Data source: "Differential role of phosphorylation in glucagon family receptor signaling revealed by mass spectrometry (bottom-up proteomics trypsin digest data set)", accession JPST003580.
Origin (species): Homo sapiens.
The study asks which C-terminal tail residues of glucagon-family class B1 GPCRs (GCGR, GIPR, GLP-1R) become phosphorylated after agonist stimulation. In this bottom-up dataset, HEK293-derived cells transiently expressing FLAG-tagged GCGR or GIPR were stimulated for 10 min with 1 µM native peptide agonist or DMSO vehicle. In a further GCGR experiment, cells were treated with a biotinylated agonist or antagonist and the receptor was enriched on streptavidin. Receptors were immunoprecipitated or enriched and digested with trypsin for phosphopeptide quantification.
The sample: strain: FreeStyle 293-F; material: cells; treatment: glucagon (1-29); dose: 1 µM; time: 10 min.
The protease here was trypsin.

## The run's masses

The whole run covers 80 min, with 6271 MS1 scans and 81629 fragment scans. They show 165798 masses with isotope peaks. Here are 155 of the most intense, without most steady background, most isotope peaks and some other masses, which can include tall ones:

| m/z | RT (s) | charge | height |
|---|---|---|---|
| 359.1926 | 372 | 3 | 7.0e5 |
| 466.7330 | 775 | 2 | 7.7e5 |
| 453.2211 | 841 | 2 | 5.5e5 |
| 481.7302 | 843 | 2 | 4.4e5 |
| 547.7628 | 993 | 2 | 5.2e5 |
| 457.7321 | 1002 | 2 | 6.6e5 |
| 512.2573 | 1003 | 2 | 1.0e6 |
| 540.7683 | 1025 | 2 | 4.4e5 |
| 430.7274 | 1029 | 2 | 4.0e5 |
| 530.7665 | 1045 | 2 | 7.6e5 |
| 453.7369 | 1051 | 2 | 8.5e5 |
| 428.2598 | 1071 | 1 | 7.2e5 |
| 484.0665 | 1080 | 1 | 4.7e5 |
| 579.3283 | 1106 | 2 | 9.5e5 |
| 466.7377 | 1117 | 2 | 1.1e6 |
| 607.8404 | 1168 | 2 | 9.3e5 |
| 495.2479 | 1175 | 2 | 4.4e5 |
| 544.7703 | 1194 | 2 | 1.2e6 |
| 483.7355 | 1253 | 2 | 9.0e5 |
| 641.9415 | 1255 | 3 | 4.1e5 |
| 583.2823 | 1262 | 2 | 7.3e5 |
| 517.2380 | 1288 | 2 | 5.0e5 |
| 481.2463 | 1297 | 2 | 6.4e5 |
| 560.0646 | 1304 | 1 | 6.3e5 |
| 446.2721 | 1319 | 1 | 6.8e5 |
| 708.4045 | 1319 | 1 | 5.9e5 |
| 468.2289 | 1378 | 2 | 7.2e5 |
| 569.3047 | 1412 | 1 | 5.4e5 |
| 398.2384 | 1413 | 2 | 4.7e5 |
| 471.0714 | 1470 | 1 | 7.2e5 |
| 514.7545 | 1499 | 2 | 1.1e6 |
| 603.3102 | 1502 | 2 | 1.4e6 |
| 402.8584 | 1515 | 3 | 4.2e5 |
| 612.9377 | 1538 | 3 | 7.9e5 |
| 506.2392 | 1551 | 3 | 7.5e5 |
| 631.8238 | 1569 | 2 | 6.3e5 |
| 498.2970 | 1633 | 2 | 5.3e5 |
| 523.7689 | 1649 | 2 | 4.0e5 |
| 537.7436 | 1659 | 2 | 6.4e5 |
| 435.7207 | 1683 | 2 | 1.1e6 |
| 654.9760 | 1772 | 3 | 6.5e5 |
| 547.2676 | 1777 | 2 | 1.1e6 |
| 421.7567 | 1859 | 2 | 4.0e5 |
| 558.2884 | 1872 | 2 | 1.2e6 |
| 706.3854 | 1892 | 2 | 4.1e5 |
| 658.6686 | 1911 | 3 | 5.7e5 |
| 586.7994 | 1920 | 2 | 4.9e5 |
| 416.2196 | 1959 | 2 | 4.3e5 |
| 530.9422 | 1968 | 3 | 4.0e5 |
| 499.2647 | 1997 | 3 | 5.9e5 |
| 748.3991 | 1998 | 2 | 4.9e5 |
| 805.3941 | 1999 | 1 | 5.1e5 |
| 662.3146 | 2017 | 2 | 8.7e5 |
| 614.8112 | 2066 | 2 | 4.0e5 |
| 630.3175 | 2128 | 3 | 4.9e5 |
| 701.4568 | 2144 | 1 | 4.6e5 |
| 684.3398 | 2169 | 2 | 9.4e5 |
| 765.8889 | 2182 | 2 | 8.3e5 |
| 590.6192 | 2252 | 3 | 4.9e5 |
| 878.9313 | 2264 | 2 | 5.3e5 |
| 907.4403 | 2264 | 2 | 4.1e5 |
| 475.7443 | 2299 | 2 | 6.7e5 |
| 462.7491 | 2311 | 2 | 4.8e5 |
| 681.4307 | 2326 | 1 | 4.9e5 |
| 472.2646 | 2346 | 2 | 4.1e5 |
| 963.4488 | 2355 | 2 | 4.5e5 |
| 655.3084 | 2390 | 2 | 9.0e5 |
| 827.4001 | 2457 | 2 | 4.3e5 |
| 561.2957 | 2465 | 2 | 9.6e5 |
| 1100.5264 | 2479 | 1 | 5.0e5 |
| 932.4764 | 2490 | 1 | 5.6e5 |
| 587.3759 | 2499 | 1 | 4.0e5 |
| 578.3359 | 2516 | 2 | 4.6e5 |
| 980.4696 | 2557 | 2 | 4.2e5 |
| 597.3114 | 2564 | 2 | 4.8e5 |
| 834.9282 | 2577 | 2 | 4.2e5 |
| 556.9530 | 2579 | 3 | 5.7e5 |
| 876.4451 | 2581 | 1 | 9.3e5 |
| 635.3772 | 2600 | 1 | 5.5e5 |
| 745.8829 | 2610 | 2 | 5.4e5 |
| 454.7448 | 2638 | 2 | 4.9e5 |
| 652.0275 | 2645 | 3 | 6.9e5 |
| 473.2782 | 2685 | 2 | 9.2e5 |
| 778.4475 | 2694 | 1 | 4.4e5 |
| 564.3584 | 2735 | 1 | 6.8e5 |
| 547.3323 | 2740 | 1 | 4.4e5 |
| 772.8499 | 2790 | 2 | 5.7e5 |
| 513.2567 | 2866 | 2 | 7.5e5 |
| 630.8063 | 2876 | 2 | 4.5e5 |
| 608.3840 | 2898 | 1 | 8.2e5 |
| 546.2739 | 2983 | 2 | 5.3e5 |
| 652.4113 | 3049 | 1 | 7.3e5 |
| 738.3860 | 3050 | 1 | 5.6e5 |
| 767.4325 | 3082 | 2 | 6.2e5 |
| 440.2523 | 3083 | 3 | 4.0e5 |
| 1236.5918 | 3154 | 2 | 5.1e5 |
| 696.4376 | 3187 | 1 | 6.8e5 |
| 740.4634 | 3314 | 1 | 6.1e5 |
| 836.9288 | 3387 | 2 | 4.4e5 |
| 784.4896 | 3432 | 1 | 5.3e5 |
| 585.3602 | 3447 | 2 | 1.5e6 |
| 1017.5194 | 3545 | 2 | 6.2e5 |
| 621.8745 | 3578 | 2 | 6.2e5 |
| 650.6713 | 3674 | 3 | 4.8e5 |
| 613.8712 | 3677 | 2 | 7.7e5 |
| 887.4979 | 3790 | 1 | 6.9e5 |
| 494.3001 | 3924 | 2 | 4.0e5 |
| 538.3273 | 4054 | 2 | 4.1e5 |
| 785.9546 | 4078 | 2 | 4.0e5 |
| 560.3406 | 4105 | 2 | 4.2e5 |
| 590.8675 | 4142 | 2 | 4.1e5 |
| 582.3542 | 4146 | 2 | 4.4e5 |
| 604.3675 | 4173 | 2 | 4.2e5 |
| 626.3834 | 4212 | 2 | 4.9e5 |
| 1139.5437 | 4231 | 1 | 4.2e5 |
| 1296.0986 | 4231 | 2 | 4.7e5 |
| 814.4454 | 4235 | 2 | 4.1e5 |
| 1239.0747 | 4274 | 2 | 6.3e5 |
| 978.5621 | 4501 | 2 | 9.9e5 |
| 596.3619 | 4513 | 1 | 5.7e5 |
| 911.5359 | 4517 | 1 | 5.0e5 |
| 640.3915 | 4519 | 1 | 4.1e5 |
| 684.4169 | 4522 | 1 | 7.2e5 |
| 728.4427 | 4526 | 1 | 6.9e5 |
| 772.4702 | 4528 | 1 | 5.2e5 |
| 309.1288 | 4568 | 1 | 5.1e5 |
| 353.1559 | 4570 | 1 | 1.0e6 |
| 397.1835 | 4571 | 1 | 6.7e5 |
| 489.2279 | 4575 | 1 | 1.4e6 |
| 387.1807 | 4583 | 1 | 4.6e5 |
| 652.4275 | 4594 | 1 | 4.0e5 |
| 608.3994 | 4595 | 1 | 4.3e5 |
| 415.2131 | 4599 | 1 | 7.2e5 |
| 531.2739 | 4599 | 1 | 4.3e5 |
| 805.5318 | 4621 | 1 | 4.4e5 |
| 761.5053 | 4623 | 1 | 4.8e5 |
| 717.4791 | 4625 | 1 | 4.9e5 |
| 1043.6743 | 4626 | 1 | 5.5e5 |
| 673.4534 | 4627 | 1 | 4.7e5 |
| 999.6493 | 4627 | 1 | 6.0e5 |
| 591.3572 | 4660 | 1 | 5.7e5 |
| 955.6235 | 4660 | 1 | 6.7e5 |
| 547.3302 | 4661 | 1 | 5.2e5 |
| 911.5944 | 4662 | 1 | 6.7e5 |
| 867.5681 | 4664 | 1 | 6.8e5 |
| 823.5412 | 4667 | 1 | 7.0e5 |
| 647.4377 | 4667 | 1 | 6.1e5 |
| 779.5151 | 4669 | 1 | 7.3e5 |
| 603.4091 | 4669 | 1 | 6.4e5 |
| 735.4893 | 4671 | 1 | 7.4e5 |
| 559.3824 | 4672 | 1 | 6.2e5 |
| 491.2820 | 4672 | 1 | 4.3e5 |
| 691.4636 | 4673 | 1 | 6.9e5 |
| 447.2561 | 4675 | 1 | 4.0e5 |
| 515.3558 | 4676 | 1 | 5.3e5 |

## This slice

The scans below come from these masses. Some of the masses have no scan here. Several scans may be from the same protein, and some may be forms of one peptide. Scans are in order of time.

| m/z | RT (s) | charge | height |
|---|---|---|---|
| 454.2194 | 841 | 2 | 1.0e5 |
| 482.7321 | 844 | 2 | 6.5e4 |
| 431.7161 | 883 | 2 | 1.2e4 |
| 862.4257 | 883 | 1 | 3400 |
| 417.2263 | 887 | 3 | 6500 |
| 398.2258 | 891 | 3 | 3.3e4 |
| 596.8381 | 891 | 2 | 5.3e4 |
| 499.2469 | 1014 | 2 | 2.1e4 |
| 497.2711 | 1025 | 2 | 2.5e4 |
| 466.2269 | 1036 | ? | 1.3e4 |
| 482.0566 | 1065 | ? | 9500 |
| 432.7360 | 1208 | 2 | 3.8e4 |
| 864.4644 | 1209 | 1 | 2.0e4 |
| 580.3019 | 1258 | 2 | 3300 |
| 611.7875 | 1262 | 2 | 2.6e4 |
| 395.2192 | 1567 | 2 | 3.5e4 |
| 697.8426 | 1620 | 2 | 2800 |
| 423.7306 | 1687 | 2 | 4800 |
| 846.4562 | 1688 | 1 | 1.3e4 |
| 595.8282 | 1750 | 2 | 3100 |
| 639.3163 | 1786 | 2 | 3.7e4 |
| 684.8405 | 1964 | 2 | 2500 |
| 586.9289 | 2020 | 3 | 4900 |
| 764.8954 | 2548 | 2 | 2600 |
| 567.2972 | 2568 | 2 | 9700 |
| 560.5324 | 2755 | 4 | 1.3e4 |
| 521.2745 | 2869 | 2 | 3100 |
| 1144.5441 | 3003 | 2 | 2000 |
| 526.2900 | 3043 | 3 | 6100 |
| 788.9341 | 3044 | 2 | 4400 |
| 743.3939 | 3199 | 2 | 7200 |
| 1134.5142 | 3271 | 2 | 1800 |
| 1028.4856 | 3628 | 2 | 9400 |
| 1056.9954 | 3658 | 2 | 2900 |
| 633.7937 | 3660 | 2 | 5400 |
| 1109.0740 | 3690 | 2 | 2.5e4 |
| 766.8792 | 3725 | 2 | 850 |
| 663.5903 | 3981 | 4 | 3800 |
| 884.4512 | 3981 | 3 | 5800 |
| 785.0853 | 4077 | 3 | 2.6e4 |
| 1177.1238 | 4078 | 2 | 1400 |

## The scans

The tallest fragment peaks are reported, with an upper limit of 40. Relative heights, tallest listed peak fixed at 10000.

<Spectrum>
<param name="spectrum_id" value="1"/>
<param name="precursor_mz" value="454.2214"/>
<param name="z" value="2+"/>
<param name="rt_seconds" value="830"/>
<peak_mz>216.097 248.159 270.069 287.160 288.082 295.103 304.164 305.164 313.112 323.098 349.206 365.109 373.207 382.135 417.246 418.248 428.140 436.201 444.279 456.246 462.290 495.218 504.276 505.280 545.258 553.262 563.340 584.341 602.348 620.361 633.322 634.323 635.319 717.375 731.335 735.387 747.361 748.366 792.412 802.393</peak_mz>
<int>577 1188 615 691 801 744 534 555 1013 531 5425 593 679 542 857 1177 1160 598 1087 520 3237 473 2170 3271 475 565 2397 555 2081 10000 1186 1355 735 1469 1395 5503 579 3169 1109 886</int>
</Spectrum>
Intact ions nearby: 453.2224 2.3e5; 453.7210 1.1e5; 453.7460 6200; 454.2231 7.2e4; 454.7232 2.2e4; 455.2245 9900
What each peak is: 248.159 y2 +TK, 349.206 y3 +T, 462.290 y4 +I, 563.340 y5 +T, 620.361 y6 +G, 735.387 y7 +D, 792.412 y8 +G, 288.082 b3 +DGD, 444.279 y4-H2O, 602.348 y6-H2O, 717.375 y7-H2O, 270.069 b3-H2O, 428.140 b5-H2O, 373.207 internal GTIT
Candidate peptides:
#1 DGDGTITTK (confidence 99%)
From: Calmodulin-1 (CALM1, P0DP23)
Another precursor seems to contribute: GTNESLER, 2+, precursor 453.22. Ions: 304.164 y2, 417.246 y3, 504.276 y4, 633.322 y5, 747.361 y6

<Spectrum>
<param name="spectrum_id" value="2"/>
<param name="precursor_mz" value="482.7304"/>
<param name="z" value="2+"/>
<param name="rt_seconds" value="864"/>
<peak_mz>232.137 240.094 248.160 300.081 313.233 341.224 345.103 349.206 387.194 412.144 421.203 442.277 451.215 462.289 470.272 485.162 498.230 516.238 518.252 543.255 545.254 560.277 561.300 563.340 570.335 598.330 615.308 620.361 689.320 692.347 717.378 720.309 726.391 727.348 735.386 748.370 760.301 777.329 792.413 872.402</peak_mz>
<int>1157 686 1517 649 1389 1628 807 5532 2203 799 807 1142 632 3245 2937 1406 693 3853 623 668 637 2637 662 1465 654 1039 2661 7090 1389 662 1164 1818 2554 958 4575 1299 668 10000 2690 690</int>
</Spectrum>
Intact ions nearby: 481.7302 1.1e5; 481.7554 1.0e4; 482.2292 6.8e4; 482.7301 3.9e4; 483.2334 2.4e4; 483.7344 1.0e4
Against scan 1, the neutral mass is about 57.02 Da heavier. Shared peaks include that scan's y2, y3, y4, y5, y6, y7 and y8. Shifted by that mass: scan 1's b3 to 345.103.
What each peak is: 248.160 y2 +TK, 349.206 y3 +T, 462.289 y4 +I, 563.340 y5 +T, 620.361 y6 +G, 735.386 y7 +D, 792.413 y8 +G, 345.103 b3 +(+57.02)-DGD, 717.378 y7-H2O, 485.162 b5-H2O
Candidate peptides:
#1 (+57.02)-DGDGTITTK (confidence 90%)
From: Calmodulin-1 (CALM1, P0DP23)

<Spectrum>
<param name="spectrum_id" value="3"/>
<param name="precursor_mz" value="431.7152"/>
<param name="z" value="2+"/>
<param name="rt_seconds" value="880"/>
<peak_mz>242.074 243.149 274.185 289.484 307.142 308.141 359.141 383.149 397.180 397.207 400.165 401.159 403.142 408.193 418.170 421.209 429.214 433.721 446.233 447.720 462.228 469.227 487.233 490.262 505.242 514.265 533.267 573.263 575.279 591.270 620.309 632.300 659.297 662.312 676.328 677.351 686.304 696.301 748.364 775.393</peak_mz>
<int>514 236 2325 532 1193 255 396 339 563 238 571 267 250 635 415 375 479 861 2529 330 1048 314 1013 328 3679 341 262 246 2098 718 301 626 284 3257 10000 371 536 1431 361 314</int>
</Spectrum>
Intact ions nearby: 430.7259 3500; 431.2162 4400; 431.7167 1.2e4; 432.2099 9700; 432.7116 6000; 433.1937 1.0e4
What each peak is: 274.185 y2 +VR, 446.233 y4 +GD, 575.279 y5 +E, 676.328 y6 +T, 775.393 y7 +V, 429.214 y4-NH3, 659.297 y6-NH3, 403.142 internal TEGD
Candidate peptides:
#1 SVTEGDVR (confidence 99%)
From: Dihydrolipoyllysine-residue succinyltransferase component of 2-oxoglutarate dehydrogenase complex, mitochondrial (DLST, P36957)

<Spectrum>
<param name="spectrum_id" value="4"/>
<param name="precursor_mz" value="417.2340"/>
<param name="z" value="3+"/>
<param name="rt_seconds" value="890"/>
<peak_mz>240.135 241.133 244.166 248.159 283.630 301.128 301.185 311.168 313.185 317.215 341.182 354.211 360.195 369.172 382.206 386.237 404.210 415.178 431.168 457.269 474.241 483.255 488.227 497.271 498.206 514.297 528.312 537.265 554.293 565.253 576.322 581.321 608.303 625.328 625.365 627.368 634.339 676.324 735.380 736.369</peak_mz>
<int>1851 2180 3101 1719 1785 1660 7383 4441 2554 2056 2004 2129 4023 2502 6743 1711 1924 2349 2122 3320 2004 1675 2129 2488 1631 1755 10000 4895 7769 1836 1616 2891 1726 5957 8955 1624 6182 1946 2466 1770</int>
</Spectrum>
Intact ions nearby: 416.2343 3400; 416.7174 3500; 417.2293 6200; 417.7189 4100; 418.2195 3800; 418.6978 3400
What each peak is: 244.166 y2 +PK, 386.237 y4 +AA, 457.269 y5 +A, 528.312 y6 +A, 625.365 y7 +P, 313.185 y7++, 497.271 y11++, 354.211 b3 +(+57.02)-AKP, 554.293 b5 +AE, 625.328 b6 +A, 240.135 b2-NH3, 537.265 b5-NH3, 608.303 b6-NH3, 311.168 internal APAA, 382.206 internal PAAAA
Candidate peptides:
#1 (+57.02)-AKPAEAPAAAAPK (confidence 65%)
From: Dihydrolipoyllysine-residue succinyltransferase component of 2-oxoglutarate dehydrogenase complex, mitochondrial (DLST, P36957), if the peptide is right

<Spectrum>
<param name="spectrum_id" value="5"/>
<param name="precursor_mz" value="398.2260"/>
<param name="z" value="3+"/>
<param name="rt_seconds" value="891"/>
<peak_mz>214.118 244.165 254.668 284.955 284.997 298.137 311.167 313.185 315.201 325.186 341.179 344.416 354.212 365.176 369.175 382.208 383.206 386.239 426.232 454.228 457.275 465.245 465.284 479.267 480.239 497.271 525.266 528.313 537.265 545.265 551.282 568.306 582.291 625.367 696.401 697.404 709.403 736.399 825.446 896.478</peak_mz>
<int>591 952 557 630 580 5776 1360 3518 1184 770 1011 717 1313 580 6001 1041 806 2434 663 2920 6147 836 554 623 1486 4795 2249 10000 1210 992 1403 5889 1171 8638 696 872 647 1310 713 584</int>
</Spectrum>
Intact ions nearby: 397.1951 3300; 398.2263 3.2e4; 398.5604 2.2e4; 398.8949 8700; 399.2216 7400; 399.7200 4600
What each peak is: 244.165 y2 +PK, 315.201 y3 +A, 386.239 y4 +A, 457.275 y5 +A, 528.313 y6 +A, 625.367 y7 +P, 313.185 y7++, 696.401 y8 +A, 825.446 y9 +E, 896.478 y10 +A, 497.271 b5, 568.306 b6 +A, 736.399 b8 +PA, 480.239 b5-NH3, 551.282 b6-NH3, 214.118 internal AAA, 298.137 internal PAE, 369.175 internal PAEA, 382.208 internal PAAAA, 426.232 internal KPAE, 537.265 internal PAEAPA
Candidate peptides:
#1 AKPAEAPAAAAPK (confidence 99%)
From: Dihydrolipoyllysine-residue succinyltransferase component of 2-oxoglutarate dehydrogenase complex, mitochondrial (DLST, P36957)

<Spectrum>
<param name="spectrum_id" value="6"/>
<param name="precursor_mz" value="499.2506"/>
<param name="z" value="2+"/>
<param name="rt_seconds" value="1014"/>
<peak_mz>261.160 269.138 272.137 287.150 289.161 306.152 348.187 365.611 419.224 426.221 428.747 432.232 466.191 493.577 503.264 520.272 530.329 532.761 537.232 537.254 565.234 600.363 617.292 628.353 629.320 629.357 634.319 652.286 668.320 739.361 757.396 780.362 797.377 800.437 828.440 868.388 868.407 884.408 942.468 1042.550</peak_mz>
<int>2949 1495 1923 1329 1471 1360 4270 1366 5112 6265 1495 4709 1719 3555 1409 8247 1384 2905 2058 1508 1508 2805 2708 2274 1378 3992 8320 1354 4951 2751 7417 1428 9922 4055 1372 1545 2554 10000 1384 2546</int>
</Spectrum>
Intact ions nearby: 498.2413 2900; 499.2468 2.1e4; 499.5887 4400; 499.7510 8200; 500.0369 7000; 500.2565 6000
What each peak is: 348.187 y3 +SNK, 419.224 y4 +A, 520.272 y5 +T, 634.319 y6 +N, 797.377 y7 +Y, 884.408 y8 +S, 617.292 y6-NH3, 466.191 internal SYNT
Candidate peptides:
#1 LSYNTASNK (confidence 99%)
From: Large ribosomal subunit protein eL34 (RPL34, P49207)
Another precursor seems to contribute: AGFRPVEAGGQHGGR, 3+, precursor 499.25. Ions: 289.161 y3, 426.221 y4, 432.232 b4, 628.353 b6, 668.320 y7, 739.361 y8, 757.396 b7, 828.440 b8

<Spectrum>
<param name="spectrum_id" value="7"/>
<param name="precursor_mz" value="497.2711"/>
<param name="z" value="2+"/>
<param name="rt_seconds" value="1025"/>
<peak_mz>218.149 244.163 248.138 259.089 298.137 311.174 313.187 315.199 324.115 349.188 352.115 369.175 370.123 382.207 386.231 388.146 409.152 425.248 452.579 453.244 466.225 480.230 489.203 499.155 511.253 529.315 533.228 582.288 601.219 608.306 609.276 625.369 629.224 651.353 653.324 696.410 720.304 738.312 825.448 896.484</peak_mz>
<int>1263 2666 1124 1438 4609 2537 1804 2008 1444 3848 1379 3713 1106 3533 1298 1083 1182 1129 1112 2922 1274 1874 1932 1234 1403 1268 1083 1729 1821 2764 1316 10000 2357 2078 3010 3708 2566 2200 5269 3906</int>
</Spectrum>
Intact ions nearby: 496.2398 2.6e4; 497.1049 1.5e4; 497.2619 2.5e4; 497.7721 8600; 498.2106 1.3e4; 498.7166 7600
Compared with scan 5, this peptide measures about 199.13 Da lighter. Recurring here: that scan's y2, y3, y7, y7++, y8, y9 and y10. Shifted by that mass: scan 5's b5 to 298.137 (b3 here), b6 to 369.175 (b4 here).
What each peak is: 244.163 y2 +PK, 315.199 y3 +A, 625.369 y7, 313.187 y7++, 696.410 y8 +A, 825.448 y9 +E, 896.484 y10 +A, 298.137 b3 +PAE, 369.175 b4 +A, 466.225 b5 +P, 608.306 b7 +AA, 311.174 internal APAA, 382.207 internal PAAAA
Candidate peptides:
#1 PAEAPAAAAPK (confidence 99%)
From: Dihydrolipoyllysine-residue succinyltransferase component of 2-oxoglutarate dehydrogenase complex, mitochondrial (DLST, P36957)

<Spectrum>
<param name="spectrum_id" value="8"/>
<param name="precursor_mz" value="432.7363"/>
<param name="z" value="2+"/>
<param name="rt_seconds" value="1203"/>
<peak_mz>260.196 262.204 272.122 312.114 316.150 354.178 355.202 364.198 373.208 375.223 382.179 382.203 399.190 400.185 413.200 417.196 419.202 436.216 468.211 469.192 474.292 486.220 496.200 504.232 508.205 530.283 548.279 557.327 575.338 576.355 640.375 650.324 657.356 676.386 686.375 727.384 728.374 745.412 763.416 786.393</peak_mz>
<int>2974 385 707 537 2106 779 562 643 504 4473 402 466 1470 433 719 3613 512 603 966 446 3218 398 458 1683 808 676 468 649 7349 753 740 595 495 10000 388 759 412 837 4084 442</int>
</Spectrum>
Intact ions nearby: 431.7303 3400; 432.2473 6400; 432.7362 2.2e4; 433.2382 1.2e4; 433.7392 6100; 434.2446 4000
What each peak is: 260.196 y2 +LK, 375.223 y3 +D, 474.292 y4 +V, 575.338 y5 +T, 676.386 y6 +T, 763.416 y7 +S, 557.327 y5-H2O, 745.412 y7-H2O, 373.208 y7-H2O++, 272.122 b3-H2O, 316.150 internal TVD, 417.196 internal TTVD
Candidate peptides:
#1 TSTTVDLK (confidence 99%)

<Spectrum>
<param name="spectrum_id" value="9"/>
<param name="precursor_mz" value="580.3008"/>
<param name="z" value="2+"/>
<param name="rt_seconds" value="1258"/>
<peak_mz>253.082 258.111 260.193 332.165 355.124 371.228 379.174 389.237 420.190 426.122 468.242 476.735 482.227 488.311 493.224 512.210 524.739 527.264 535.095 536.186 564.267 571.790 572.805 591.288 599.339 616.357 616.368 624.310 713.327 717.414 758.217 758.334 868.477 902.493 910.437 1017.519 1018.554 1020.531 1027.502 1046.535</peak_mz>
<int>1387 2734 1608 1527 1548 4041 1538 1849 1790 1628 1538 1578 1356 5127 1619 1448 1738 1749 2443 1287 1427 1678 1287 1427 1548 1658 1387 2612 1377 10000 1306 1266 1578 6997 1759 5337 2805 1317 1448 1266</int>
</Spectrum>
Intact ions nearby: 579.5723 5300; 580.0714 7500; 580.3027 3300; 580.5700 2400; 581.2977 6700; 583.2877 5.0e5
What each peak is: 260.193 y2 +IK, 389.237 y3 +E, 488.311 y4 +V, 616.368 y5 +Q, 717.414 y6 +T, 902.493 y8 +GQ, 1017.519 y9 +D, 258.111 b3 +AAD, 371.228 y3-H2O, 599.339 y5-NH3, 571.790 precursor-NH3++
Candidate peptides:
#1 AADGQTQVEIK (confidence 99%)
From: Stress-70 protein, mitochondrial (HSPA9, P38646)

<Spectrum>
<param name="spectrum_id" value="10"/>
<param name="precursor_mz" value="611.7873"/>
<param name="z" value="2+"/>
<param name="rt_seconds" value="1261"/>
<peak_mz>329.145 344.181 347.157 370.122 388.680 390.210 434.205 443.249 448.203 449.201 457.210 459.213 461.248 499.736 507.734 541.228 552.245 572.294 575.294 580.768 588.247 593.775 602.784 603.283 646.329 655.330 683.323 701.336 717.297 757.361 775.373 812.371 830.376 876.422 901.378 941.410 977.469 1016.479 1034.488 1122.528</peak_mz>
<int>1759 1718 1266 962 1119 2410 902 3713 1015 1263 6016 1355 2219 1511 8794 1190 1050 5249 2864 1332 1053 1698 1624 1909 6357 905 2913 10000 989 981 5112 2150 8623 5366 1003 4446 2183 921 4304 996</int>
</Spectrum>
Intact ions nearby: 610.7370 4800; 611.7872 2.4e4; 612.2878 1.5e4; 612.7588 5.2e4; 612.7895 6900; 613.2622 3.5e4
What each peak is: 443.249 b4, 572.294 b5 +E, 701.336 b6 +E, 1016.479 b9 +AFP, 683.323 b6-H2O, 602.784 precursor-H2O++, 603.283 precursor-NH3++
Candidate peptides:
#1 TEVIEEAFPGM (confidence 50%)
From: Mediator of RNA polymerase II transcription subunit 23 (MED23, Q9ULK4), if the peptide is right

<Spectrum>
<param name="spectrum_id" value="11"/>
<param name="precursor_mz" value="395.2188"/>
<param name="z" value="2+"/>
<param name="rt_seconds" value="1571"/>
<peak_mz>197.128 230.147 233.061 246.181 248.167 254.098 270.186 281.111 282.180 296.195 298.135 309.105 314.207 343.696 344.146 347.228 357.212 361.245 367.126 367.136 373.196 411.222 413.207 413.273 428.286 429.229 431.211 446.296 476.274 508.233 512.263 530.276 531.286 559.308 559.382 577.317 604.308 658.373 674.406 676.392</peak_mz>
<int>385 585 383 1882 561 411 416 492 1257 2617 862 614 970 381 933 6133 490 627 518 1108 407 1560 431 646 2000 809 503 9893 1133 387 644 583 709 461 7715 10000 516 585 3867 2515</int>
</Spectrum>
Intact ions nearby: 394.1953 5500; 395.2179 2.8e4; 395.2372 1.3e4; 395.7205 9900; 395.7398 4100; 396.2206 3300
What each peak is: 246.181 y2 +VK, 347.228 y3 +T, 446.296 y4 +V, 559.382 y5 +L, 674.406 y6 +D, 344.146 b3 +DDL, 428.286 y4-H2O, 296.195 internal LVT-H2O, 314.207 internal LVT, 413.273 internal LVTV
Candidate peptides:
#1 DDLVTVK (confidence 98%)
From: Dihydrolipoyllysine-residue succinyltransferase component of 2-oxoglutarate dehydrogenase complex, mitochondrial (DLST, P36957)

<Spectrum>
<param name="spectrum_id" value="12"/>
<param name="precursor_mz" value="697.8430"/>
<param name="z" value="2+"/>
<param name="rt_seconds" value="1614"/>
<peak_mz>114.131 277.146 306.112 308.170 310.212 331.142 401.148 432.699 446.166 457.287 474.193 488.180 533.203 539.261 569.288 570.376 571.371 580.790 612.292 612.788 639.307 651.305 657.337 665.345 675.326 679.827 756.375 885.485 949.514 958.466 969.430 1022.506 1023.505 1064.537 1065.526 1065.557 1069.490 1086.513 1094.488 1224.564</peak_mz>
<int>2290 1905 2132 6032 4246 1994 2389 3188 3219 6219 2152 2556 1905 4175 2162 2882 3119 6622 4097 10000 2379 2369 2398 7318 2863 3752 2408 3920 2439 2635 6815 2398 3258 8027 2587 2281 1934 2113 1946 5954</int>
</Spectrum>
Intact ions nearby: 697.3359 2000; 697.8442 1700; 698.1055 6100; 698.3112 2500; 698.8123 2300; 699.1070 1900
What each peak is: 457.287 y4, 570.376 y5 +I, 949.514 y8 +SYE, 1064.537 y9 +D, 1224.564 y10 +C(+57.02), 612.788 y10++, 331.142 b2 +(+57.02)-LC(+57.02), 446.166 b3 +D, 533.203 b4 +S, 1094.488 b8
Candidate peptides:
#1 (+57.02)-LC(+57.02)DSYEIRPGK (confidence 80%)
From: Heterogeneous nuclear ribonucleoprotein R (HNRNPR, O43390), if the peptide is right

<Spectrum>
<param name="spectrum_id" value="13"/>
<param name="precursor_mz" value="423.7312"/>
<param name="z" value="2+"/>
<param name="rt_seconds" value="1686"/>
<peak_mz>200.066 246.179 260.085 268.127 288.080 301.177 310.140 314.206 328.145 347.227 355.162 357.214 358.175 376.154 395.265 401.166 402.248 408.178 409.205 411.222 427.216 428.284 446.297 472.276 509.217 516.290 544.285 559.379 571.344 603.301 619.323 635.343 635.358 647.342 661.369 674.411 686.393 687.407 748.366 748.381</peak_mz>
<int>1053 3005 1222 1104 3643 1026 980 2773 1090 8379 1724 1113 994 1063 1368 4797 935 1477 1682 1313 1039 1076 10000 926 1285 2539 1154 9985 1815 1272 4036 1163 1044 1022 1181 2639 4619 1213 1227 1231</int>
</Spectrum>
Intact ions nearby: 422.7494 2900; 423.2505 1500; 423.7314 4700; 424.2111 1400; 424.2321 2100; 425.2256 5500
Relative to scan 11, the neutral mass is about 57.02 Da heavier. Recurring here: that scan's y2, y3, y4, y5 and y6. Shifted by that mass: that scan's b3 to 401.166.
What each peak is: 246.179 y2 +VK, 347.227 y3 +T, 446.297 y4 +V, 559.379 y5 +L, 674.411 y6 +D, 288.080 b2 +(+57.02)-DD, 401.166 b3 +L, 428.284 y4-H2O, 260.085 a2, 314.206 internal LVT
Candidate peptides:
#1 (+57.02)-DDLVTVK (confidence 90%)
From: Dihydrolipoyllysine-residue succinyltransferase component of 2-oxoglutarate dehydrogenase complex, mitochondrial (DLST, P36957)

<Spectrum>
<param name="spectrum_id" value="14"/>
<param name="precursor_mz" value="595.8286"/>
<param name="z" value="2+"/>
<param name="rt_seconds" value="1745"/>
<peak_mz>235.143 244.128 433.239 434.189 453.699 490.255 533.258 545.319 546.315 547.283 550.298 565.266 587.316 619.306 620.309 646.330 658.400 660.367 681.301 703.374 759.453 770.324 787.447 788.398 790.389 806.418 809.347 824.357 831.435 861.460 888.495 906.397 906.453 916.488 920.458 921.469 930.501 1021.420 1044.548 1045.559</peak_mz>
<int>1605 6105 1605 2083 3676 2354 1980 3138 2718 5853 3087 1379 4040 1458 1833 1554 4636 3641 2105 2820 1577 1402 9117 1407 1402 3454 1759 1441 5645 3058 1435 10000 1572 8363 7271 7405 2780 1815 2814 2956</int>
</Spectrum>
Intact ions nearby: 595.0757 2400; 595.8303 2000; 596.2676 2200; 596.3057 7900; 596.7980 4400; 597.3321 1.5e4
What each peak is: none
Candidate peptides: unassigned

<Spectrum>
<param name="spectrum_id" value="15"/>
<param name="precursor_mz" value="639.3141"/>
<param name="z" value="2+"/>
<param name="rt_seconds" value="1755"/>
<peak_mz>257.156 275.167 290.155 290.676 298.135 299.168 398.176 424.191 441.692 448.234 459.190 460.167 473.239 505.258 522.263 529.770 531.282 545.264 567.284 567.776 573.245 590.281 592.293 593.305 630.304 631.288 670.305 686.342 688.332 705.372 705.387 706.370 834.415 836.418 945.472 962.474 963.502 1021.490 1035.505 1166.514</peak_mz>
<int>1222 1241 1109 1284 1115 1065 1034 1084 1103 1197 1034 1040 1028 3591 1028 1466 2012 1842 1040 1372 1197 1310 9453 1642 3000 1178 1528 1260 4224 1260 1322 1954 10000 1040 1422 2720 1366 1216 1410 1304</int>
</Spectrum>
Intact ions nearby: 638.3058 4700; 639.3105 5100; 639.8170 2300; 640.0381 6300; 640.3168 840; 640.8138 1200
What each peak is: 275.167 y2 +QK, 505.258 y4 +TE, 592.293 y5 +S, 705.372 y6 +L, 834.415 y7 +E, 962.474 y8 +Q, 573.245 b5, 686.342 b6 +L, 529.770 y9-NH3++, 298.135 b3-H2O, 630.304 precursor-H2O++
Candidate peptides:
#1 DSLQELSTEQK (confidence 99%)
From: Nuclear pore complex protein Nup88 (NUP88, Q99567)

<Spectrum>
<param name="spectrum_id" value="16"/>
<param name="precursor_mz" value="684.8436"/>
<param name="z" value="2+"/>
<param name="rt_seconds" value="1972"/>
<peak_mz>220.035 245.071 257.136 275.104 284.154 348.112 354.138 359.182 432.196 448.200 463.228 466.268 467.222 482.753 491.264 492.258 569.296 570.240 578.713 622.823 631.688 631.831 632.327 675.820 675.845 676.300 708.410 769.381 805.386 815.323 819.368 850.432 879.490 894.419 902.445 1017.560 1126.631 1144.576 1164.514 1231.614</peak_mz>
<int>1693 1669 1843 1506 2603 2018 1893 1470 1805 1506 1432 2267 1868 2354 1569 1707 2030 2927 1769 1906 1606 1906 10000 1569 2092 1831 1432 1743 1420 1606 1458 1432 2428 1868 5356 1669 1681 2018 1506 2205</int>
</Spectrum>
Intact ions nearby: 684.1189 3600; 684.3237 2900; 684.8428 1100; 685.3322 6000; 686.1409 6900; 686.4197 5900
What each peak is: 902.445 y8, 1144.576 y10 +EL, 1231.614 y11 +S, 354.138 b3 +HSE, 467.222 b4 +L
Candidate peptides:
#1 HSELPVLSDSER (confidence 75%)
From: Nuclear pore complex protein Nup88 (NUP88, Q99567), if the peptide is right

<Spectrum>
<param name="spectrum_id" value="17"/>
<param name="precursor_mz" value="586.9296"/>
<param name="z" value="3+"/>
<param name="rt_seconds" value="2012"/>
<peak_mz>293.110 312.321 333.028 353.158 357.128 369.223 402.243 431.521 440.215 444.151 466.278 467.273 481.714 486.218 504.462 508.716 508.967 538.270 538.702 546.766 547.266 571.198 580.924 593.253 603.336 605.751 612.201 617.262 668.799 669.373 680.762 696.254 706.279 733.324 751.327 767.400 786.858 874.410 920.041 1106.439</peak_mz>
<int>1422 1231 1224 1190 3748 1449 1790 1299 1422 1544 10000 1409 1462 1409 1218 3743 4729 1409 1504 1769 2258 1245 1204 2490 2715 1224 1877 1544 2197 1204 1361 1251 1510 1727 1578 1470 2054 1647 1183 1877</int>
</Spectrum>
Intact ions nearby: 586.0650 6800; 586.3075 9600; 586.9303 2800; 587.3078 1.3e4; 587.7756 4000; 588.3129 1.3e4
What each peak is: 369.223 y3 +PPR, 466.278 y4 +P, 603.336 y5 +H, 546.766 y8++ +YYY, 668.799 y10++ +ED, 580.924 precursor-H2O+++, 547.266 y8++ isotope
Candidate peptides:
#1 STAYEDYYYHPPPR (confidence 90%)
From: Heterogeneous nuclear ribonucleoprotein R (HNRNPR, O43390)

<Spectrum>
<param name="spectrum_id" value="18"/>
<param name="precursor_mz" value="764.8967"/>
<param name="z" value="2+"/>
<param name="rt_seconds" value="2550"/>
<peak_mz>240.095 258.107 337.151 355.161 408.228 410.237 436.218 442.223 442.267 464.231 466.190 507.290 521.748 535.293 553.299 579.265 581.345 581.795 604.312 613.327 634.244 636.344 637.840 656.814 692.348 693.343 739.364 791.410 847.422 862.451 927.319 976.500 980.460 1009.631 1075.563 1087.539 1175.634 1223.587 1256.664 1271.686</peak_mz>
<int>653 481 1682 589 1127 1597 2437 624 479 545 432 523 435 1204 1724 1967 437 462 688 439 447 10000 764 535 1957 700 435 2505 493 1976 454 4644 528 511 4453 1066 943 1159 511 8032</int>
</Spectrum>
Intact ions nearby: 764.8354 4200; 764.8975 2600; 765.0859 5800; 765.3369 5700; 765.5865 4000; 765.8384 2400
What each peak is: 464.231 y4, 579.265 y5 +D, 692.348 y6 +I, 791.410 y7 +V, 862.451 y8 +A, 976.500 y9 +N, 1075.563 y10 +V, 1271.686 y12 +PV, 636.344 y12++, 258.107 b2 +EQ, 355.161 b3 +P, 553.299 b5 +VV, 240.095 b2-H2O, 337.151 b3-H2O, 436.218 b4-H2O, 535.293 b5-H2O, 410.237 internal PVVN
Candidate peptides:
#1 EQPVVNAVIDDTTK (confidence 99%)
From: Dihydrolipoyllysine-residue succinyltransferase component of 2-oxoglutarate dehydrogenase complex, mitochondrial (DLST, P36957)

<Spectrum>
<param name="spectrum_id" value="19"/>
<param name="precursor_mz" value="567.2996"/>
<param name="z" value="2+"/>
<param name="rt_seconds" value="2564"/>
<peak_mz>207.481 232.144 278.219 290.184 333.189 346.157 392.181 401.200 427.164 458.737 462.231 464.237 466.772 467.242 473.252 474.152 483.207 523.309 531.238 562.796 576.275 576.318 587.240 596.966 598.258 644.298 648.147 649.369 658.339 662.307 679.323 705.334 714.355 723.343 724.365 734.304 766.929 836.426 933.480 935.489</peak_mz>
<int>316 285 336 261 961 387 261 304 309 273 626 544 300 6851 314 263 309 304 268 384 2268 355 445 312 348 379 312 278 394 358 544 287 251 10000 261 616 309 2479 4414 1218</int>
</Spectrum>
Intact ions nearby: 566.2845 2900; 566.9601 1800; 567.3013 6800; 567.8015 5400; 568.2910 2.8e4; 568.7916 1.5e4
What each peak is: 232.144 y2 +GR, 333.189 y3 +T, 462.231 y4 +E, 576.275 y5 +N, 723.343 y6 +F, 836.426 y7 +I, 933.480 y8 +P, 467.242 y8++, 705.334 y6-H2O
Candidate peptides:
#1 SIPIFNETGR (confidence 99%)
From: Very-long-chain (3R)-3-hydroxyacyl-CoA dehydratase 3 (HACD3, Q9P035)

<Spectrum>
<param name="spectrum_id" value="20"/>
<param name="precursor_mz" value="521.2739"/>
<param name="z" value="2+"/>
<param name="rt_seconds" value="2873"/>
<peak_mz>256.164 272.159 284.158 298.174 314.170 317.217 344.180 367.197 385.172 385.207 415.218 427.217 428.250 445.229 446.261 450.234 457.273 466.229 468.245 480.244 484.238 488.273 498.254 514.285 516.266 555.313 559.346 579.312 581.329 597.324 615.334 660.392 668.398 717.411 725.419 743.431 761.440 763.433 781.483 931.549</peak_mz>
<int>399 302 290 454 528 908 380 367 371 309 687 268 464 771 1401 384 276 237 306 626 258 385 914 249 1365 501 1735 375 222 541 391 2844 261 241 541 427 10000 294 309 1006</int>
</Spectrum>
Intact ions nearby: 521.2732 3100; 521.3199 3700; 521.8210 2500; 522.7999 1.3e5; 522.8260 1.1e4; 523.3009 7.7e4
What each peak is: 445.229 y4, 314.170 b3 +ELA, 498.254 b5 +SP, 597.324 b6 +V, 427.217 y4-H2O, 480.244 b5-H2O, 579.312 b6-H2O
Candidate peptides:
#1 ELASPVSPEL (confidence 70%)
From: E3 ubiquitin-protein ligase UBR4 (UBR4, Q5T4S7), if the peptide is right

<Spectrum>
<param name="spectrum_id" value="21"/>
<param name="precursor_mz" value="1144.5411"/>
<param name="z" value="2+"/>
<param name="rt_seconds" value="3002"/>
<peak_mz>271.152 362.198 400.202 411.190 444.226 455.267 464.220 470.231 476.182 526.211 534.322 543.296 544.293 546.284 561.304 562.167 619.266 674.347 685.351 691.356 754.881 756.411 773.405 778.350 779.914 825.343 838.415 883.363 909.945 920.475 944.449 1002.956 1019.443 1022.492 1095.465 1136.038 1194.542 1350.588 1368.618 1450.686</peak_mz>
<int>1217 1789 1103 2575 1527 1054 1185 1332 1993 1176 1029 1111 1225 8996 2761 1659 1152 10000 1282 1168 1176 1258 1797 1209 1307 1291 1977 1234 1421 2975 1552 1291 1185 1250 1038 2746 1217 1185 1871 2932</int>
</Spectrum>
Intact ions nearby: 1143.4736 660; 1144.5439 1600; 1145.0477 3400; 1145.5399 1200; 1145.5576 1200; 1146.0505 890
What each peak is: 546.284 y6, 674.347 y8 +GA, 773.405 y9 +V, 920.475 y10 +F, 1450.686 y15, 561.304 b5, 838.415 b7 +YN, 1368.618 b12, 444.226 b4-H2O, 543.296 b5-H2O, 1350.588 b12-H2O, 1136.038 precursor-NH3++
Candidate peptides:
#1 VFNTVYNSDDNVFVGAPTGSGK (confidence 90%)
From: U5 small nuclear ribonucleoprotein 200 kDa helicase (SNRNP200, O75643)

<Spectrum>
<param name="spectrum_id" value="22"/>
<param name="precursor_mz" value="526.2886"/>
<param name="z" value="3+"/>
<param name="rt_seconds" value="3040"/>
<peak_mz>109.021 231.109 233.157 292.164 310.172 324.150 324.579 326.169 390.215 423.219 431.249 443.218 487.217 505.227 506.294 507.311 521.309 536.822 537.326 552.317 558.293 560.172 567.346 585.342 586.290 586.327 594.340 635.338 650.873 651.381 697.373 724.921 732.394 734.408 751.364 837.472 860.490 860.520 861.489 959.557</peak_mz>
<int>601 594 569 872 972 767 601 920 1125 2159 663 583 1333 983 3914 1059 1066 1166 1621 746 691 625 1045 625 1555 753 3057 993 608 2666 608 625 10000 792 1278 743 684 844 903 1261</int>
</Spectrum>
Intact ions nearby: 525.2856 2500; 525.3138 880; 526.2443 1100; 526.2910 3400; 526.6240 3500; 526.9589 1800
What each peak is: 310.172 y2 +YK, 506.294 y4 +PV, 635.338 y5 +E, 732.394 y6 +P, 860.490 y7 +K, 959.557 y8 +V, 536.822 y9++ +L, 594.340 y10++ +D, 650.873 y11++ +L, 505.227 b4, 292.164 y2-H2O, 585.342 y10-H2O++, 487.217 b4-H2O, 326.169 internal EPV, 423.219 internal PEPV, 586.290 internal PEPVY
Candidate peptides:
#1 EFLDLVKPEPVYK (confidence 99%)
From: Very-long-chain (3R)-3-hydroxyacyl-CoA dehydratase 3 (HACD3, Q9P035)

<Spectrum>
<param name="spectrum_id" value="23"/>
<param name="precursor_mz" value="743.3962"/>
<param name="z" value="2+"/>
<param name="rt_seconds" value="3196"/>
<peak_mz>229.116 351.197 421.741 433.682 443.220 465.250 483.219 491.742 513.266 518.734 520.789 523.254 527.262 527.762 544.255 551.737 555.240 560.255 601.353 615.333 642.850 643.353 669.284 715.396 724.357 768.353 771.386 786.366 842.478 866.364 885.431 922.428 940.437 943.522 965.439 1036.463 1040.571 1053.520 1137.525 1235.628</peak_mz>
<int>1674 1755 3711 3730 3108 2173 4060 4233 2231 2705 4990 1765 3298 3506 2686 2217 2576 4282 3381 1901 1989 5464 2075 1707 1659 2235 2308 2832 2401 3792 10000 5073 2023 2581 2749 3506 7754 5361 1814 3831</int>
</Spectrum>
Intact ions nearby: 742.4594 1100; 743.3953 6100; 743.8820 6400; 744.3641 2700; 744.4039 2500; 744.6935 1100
What each peak is: 601.353 y6, 715.396 y7 +N, 229.116 b2 +VE, 544.255 b5 +LSD, 771.386 b7 +VQ, 885.431 b8 +N, 1053.520 b10 +PA, 965.439 b9-NH3, 1235.628 b12-H2O
Candidate peptides:
#1 VELSDVQNPAISIT (confidence 90%)
From: Very-long-chain (3R)-3-hydroxyacyl-CoA dehydratase 3 (HACD3, Q9P035)

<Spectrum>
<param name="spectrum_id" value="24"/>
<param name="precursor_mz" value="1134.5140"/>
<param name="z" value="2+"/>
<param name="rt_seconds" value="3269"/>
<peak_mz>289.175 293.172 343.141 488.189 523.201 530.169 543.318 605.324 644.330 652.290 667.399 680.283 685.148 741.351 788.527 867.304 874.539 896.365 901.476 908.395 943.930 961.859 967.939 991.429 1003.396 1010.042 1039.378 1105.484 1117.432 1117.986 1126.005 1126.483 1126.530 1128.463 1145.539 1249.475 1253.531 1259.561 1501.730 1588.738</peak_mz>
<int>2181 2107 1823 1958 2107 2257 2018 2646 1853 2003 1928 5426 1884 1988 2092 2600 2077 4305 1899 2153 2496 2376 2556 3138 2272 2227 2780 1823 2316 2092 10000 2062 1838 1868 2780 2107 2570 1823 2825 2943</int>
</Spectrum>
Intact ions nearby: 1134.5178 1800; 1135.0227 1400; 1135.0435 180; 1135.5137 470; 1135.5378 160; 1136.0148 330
What each peak is: 901.476 y7, 1145.539 y9 +ED, 1501.730 y12 +ELN, 1588.738 y13 +S, 967.939 y15++ +C(+57.02)W, 680.283 b5, 896.365 b7 +SE, 991.429 b8-H2O, 1105.484 b9-H2O, 652.290 a5, 1126.005 precursor-NH3++
Candidate peptides:
#1 FVSC(+57.02)WSELNEDQQDELIR (confidence 55%)
From: Serine/threonine-protein kinase mTOR (MTOR, P42345), if the peptide is right

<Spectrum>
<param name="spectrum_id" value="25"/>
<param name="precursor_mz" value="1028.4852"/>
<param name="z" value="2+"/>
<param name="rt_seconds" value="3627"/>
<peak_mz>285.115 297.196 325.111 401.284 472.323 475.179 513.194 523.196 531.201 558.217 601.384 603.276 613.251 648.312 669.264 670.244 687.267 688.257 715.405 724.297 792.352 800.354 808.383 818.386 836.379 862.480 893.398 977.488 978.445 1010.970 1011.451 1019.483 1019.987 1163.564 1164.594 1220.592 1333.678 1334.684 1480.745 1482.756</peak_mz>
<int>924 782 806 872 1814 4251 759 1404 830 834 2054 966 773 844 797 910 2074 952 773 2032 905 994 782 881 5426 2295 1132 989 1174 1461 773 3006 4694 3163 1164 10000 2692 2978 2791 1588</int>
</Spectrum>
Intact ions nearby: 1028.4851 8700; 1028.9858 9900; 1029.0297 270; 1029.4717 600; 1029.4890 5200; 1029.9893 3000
What each peak is: 401.284 y3 +LLR, 472.323 y4 +A, 715.405 y6 +DQ, 862.480 y7 +F, 977.488 y8 +D, 1163.564 y10 +GE, 1220.592 y11 +G, 1333.678 y12 +L, 1480.745 y13 +F, 475.179 b5, 836.379 b8 +TFL, 893.398 b9 +G, 285.115 b3-H2O, 558.217 b6-H2O, 808.383 a8, 1019.483 precursor-H2O++, 1019.987 precursor-NH3++, 1334.684 y12 isotope
Candidate peptides:
#1 STNGDTFLGGEDFDQALLR (confidence 99%)
From: Stress-70 protein, mitochondrial (HSPA9, P38646)

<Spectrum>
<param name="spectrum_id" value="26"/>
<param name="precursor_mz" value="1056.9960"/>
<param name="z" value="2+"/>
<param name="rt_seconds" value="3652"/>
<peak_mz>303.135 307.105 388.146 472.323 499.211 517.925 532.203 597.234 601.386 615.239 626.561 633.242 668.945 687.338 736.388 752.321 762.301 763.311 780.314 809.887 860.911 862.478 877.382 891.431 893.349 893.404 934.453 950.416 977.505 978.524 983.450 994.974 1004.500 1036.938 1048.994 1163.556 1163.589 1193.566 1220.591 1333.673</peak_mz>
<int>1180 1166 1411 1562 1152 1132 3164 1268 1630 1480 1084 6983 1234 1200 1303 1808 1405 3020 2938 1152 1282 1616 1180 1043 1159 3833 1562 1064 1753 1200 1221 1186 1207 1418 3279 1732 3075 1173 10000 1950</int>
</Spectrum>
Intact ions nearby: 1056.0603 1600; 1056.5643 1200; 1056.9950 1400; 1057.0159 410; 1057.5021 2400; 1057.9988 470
Compared with scan 25, this peptide measures about 57.02 Da heavier. The peaks in common include scan 25's y4, y7, y8, y10, y11 and y12. Moved by the same mass: that scan's b5 to 532.203, b8 to 893.404, b9 to 950.416.
What each peak is: 472.323 y4, 862.478 y7 +FDQ, 977.505 y8 +D, 1163.556 y10 +GE, 1220.591 y11 +G, 1333.673 y12 +L, 934.453 y17++, 532.203 b5, 633.242 b6 +T, 780.314 b7 +F, 893.404 b8 +L, 950.416 b9 +G, 615.239 b6-H2O, 762.301 b7-H2O, 752.321 a7, 388.146 internal TNGD
Candidate peptides:
#1 (+57.02)-STNGDTFLGGEDFDQALLR (confidence 75%)
From: Stress-70 protein, mitochondrial (HSPA9, P38646), if the peptide is right

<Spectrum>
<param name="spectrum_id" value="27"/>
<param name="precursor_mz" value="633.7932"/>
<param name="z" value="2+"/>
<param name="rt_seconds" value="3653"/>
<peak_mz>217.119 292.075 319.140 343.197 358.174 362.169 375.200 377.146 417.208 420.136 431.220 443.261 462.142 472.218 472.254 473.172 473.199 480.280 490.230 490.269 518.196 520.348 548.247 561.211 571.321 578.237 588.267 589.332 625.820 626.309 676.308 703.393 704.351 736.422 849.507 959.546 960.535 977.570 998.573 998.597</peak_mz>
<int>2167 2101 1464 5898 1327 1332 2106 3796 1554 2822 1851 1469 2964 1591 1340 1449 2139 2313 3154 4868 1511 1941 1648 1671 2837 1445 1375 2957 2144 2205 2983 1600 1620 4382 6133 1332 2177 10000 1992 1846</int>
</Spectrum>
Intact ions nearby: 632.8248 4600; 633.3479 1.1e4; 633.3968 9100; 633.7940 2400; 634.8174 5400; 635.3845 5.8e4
What each peak is: 217.119 y2 +PT, 377.146 y3 +C(+57.02), 343.197 b3 +TIQ, 490.269 b4 +F, 589.332 b5 +V, 704.351 b6 +D, 472.254 b4-H2O, 571.321 b5-H2O, 362.169 internal FVD, 375.200 internal QFV, 462.142 internal DWC(+57.02), 490.230 internal QFVD, 548.247 internal FVDW, 561.211 internal VDWC(+57.02)
Candidate peptides:
#1 TIQFVDWC(+57.02)PT (confidence 99%)
From: Tubulin alpha-1A chain (TUBA1A, Q71U36) (or a close relative)

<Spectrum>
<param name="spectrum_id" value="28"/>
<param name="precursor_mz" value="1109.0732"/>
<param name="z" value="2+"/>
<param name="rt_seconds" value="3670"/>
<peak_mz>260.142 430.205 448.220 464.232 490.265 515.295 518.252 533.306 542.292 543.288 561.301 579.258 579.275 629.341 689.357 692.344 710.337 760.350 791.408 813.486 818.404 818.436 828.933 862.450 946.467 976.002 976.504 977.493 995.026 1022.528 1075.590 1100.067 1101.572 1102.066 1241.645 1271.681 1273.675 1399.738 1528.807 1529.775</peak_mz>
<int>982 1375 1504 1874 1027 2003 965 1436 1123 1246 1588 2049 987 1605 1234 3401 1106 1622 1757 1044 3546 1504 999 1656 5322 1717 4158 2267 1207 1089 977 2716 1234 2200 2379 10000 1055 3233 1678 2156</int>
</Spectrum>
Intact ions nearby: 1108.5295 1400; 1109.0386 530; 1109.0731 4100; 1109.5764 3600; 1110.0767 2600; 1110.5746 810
Relative to scan 18, this peptide measures about 688.35 Da heavier. The peaks in common include that scan's y4, y5, y6, y7, y8, y9 and y12. Moved by the same mass: scan 18's b2 to 946.467 (b9 here), b5 to 1241.645 (b12 here).
What each peak is: 464.232 y4, 579.258 y5 +D, 692.344 y6 +I, 791.408 y7 +V, 862.450 y8 +A, 976.504 y9 +N, 1271.681 y12 +PVV, 1399.738 y13 +Q, 1528.807 y14 +E, 828.933 y15++ +Q, 448.220 b5, 561.301 b6 +L, 689.357 b7 +Q, 818.404 b8 +E, 946.467 b9 +Q, 1241.645 b12 +PVV, 430.205 b5-H2O, 543.288 b6-H2O, 533.306 a6, 1100.067 precursor-H2O++
Candidate peptides:
#1 ASAFALQEQPVVNAVIDDTTK (confidence 99%)
From: Dihydrolipoyllysine-residue succinyltransferase component of 2-oxoglutarate dehydrogenase complex, mitochondrial (DLST, P36957)

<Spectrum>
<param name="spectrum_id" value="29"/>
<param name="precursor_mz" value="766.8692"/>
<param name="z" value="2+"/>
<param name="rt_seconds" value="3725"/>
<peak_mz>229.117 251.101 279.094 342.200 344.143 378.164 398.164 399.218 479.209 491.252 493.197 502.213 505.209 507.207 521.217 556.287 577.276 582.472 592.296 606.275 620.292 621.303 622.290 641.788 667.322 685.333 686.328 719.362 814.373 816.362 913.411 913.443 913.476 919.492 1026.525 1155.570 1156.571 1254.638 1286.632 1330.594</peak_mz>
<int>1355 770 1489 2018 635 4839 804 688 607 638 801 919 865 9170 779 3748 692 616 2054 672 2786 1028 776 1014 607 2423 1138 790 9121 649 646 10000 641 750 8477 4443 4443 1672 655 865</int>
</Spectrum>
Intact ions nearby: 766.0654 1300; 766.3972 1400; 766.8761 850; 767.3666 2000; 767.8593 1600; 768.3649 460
What each peak is: 556.287 y4, 685.333 y5 +E, 814.373 y6 +E, 913.443 y7 +V, 1026.525 y8 +I, 1155.570 y9 +E, 1254.638 y10 +V, 279.094 b2 +YD, 378.164 b3 +V, 507.207 b4 +E, 620.292 b5 +I, 719.362 b6 +V, 667.322 y5-H2O, 251.101 a2, 592.296 a5, 229.117 internal VE, 342.200 internal VEI, 344.143 internal DVE, 1156.571 y9 isotope
Candidate peptides:
#1 YDVEIVEEYFAR (confidence 99%)
From: E3 ubiquitin-protein ligase UBR4 (UBR4, Q5T4S7)

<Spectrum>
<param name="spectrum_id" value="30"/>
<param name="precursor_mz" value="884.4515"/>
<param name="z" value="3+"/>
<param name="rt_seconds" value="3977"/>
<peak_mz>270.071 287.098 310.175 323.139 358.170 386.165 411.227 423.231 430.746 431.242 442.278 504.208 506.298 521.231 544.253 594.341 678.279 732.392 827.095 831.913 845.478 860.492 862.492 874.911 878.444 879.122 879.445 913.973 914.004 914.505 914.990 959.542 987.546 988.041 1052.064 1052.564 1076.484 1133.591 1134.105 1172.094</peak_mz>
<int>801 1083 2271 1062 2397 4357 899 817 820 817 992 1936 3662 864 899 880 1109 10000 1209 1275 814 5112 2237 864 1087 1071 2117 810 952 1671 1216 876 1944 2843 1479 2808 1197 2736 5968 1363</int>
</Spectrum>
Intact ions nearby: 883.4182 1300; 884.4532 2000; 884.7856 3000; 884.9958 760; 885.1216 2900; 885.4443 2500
Relative to scan 22, the neutral mass is about 1074.49 Da heavier. The peaks in common include scan 22's y2, y4, y6, y7, y8 and y10++.
What each peak is: 310.175 y2 +YK, 506.298 y4 +PV, 732.392 y6 +PE, 860.492 y7 +K, 430.746 y7++, 959.542 y8 +V, 594.341 y10++ +DL, 845.478 y14++, 914.004 y15++ +H, 987.546 y16++ +F, 1052.064 y17++ +E, 1133.591 y18++ +Y, 287.098 b3 +GDN, 386.165 b4 +V, 678.279 b6 +YE, 270.071 b3-NH3, 358.170 a4, 878.444 precursor-H2O+++, 914.505 y15++ isotope, 988.041 y16++ isotope, 1052.564 y17++ isotope
Candidate peptides:
#1 GDNVYEFHLEFLDLVKPEPVYK (confidence 99%)
From: Very-long-chain (3R)-3-hydroxyacyl-CoA dehydratase 3 (HACD3, Q9P035)

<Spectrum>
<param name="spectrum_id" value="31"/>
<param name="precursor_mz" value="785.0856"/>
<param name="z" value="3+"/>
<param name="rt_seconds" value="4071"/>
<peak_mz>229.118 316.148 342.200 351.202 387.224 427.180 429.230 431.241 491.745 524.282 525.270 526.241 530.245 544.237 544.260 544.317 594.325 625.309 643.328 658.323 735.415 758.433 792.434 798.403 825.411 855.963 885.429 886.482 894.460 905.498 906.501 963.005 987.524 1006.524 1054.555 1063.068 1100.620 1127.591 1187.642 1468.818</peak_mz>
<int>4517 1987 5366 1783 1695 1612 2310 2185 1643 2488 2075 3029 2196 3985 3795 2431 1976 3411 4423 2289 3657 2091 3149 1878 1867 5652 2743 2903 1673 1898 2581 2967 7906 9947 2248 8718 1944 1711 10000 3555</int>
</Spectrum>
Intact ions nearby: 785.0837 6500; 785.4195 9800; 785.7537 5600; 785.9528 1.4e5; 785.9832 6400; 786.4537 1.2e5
Compared with scan 23, the neutral mass is about 867.46 Da heavier. The peaks in common include scan 23's b2, b5 and b8. Moved by the same mass: that scan's y6 to 1468.818 (y13 here).
What each peak is: 431.241 y3 +HFK, 544.317 y4 +L, 886.482 y7 +ENV, 987.524 y8 +T, 1100.620 y9 +I, 1187.642 y10 +S, 594.325 y10++, 1468.818 y13 +PAI, 855.963 y15++ +QN, 905.498 y16++ +V, 963.005 y17++ +D, 1006.524 y18++ +S, 1063.068 y19++ +L, 1127.591 y20++ +E, 229.118 b2 +VE, 342.200 b3 +L, 429.230 b4 +S, 544.260 b5 +D, 643.328 b6 +V, 885.429 b8 +QN, 1054.555 y19-NH3++, 316.148 internal LSD
Candidate peptides:
#1 VELSDVQNPAISITENVLHFK (confidence 99%)
From: Very-long-chain (3R)-3-hydroxyacyl-CoA dehydratase 3 (HACD3, Q9P035)

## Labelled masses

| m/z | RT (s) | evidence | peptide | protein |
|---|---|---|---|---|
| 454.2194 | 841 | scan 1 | DGDGTITTK | CALM1 |
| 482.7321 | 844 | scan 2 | (+57.02)-DGDGTITTK | CALM1 |
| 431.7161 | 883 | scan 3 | SVTEGDVR | DLST |
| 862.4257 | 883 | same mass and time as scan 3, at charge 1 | SVTEGDVR | DLST |
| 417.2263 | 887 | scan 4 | (+57.02)-AKPAEAPAAAAPK (uncertain) | DLST, if the peptide is right |
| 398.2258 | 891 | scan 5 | AKPAEAPAAAAPK | DLST |
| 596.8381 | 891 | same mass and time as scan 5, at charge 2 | AKPAEAPAAAAPK | DLST |
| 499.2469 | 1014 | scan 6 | LSYNTASNK | RPL34 |
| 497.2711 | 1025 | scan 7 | PAEAPAAAAPK | DLST |
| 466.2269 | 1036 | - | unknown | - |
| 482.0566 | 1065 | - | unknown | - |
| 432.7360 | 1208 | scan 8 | TSTTVDLK | - |
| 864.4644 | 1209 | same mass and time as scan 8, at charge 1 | TSTTVDLK | - |
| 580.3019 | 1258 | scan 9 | AADGQTQVEIK | HSPA9 |
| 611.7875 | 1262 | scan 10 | TEVIEEAFPGM (uncertain) | MED23, if the peptide is right |
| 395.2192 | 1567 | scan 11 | DDLVTVK | DLST |
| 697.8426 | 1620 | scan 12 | (+57.02)-LC(+57.02)DSYEIRPGK (uncertain) | HNRNPR, if the peptide is right |
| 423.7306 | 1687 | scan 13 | (+57.02)-DDLVTVK | DLST |
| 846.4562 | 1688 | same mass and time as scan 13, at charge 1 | (+57.02)-DDLVTVK | DLST |
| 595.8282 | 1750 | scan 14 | unknown | - |
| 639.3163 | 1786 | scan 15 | DSLQELSTEQK | NUP88 |
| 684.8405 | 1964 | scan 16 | HSELPVLSDSER (uncertain) | NUP88, if the peptide is right |
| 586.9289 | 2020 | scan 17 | STAYEDYYYHPPPR | HNRNPR |
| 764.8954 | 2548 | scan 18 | EQPVVNAVIDDTTK | DLST |
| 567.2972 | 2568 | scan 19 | SIPIFNETGR | HACD3 |
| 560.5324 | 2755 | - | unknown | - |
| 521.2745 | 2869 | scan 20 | ELASPVSPEL (uncertain) | UBR4, if the peptide is right |
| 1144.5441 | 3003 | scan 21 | VFNTVYNSDDNVFVGAPTGSGK | SNRNP200 |
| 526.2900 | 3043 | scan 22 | EFLDLVKPEPVYK | HACD3 |
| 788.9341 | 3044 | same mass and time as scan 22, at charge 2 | EFLDLVKPEPVYK | HACD3 |
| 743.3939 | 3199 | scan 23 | VELSDVQNPAISIT | HACD3 |
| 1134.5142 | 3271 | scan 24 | FVSC(+57.02)WSELNEDQQDELIR (uncertain) | MTOR, if the peptide is right |
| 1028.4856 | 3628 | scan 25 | STNGDTFLGGEDFDQALLR | HSPA9 |
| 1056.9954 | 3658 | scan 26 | (+57.02)-STNGDTFLGGEDFDQALLR (uncertain) | HSPA9, if the peptide is right |
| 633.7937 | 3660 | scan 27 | TIQFVDWC(+57.02)PT | TUBA1A (or a close relative) |
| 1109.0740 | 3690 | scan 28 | ASAFALQEQPVVNAVIDDTTK | DLST |
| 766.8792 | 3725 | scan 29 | YDVEIVEEYFAR | UBR4 |
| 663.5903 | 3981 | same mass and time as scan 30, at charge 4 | GDNVYEFHLEFLDLVKPEPVYK | HACD3 |
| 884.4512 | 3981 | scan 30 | GDNVYEFHLEFLDLVKPEPVYK | HACD3 |
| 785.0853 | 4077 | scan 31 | VELSDVQNPAISITENVLHFK | HACD3 |
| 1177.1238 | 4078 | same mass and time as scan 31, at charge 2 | VELSDVQNPAISITENVLHFK | HACD3 |

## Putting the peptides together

- Scans 3, 5, 7, 11, 13, 18 and 28: 6 peptides of Dihydrolipoyllysine-residue succinyltransferase component of 2-oxoglutarate dehydrogenase complex, mitochondrial (DLST, P36957). These scans cover residues 68-74, 81-88, 153-165 and 287-307 of its 453 residues. Scan 4 may belong here too.
- Scans 9 and 25: 2 peptides of Stress-70 protein, mitochondrial (HSPA9, P38646). These scans cover residues 266-284 and 475-485 of its 679 residues. Scan 26 may belong here too.
- Scans 19, 22, 23, 30 and 31: 5 peptides of Very-long-chain (3R)-3-hydroxyacyl-CoA dehydratase 3 (HACD3, Q9P035). These scans cover residues 23-43, 51-72 and 300-309 of its 362 residues.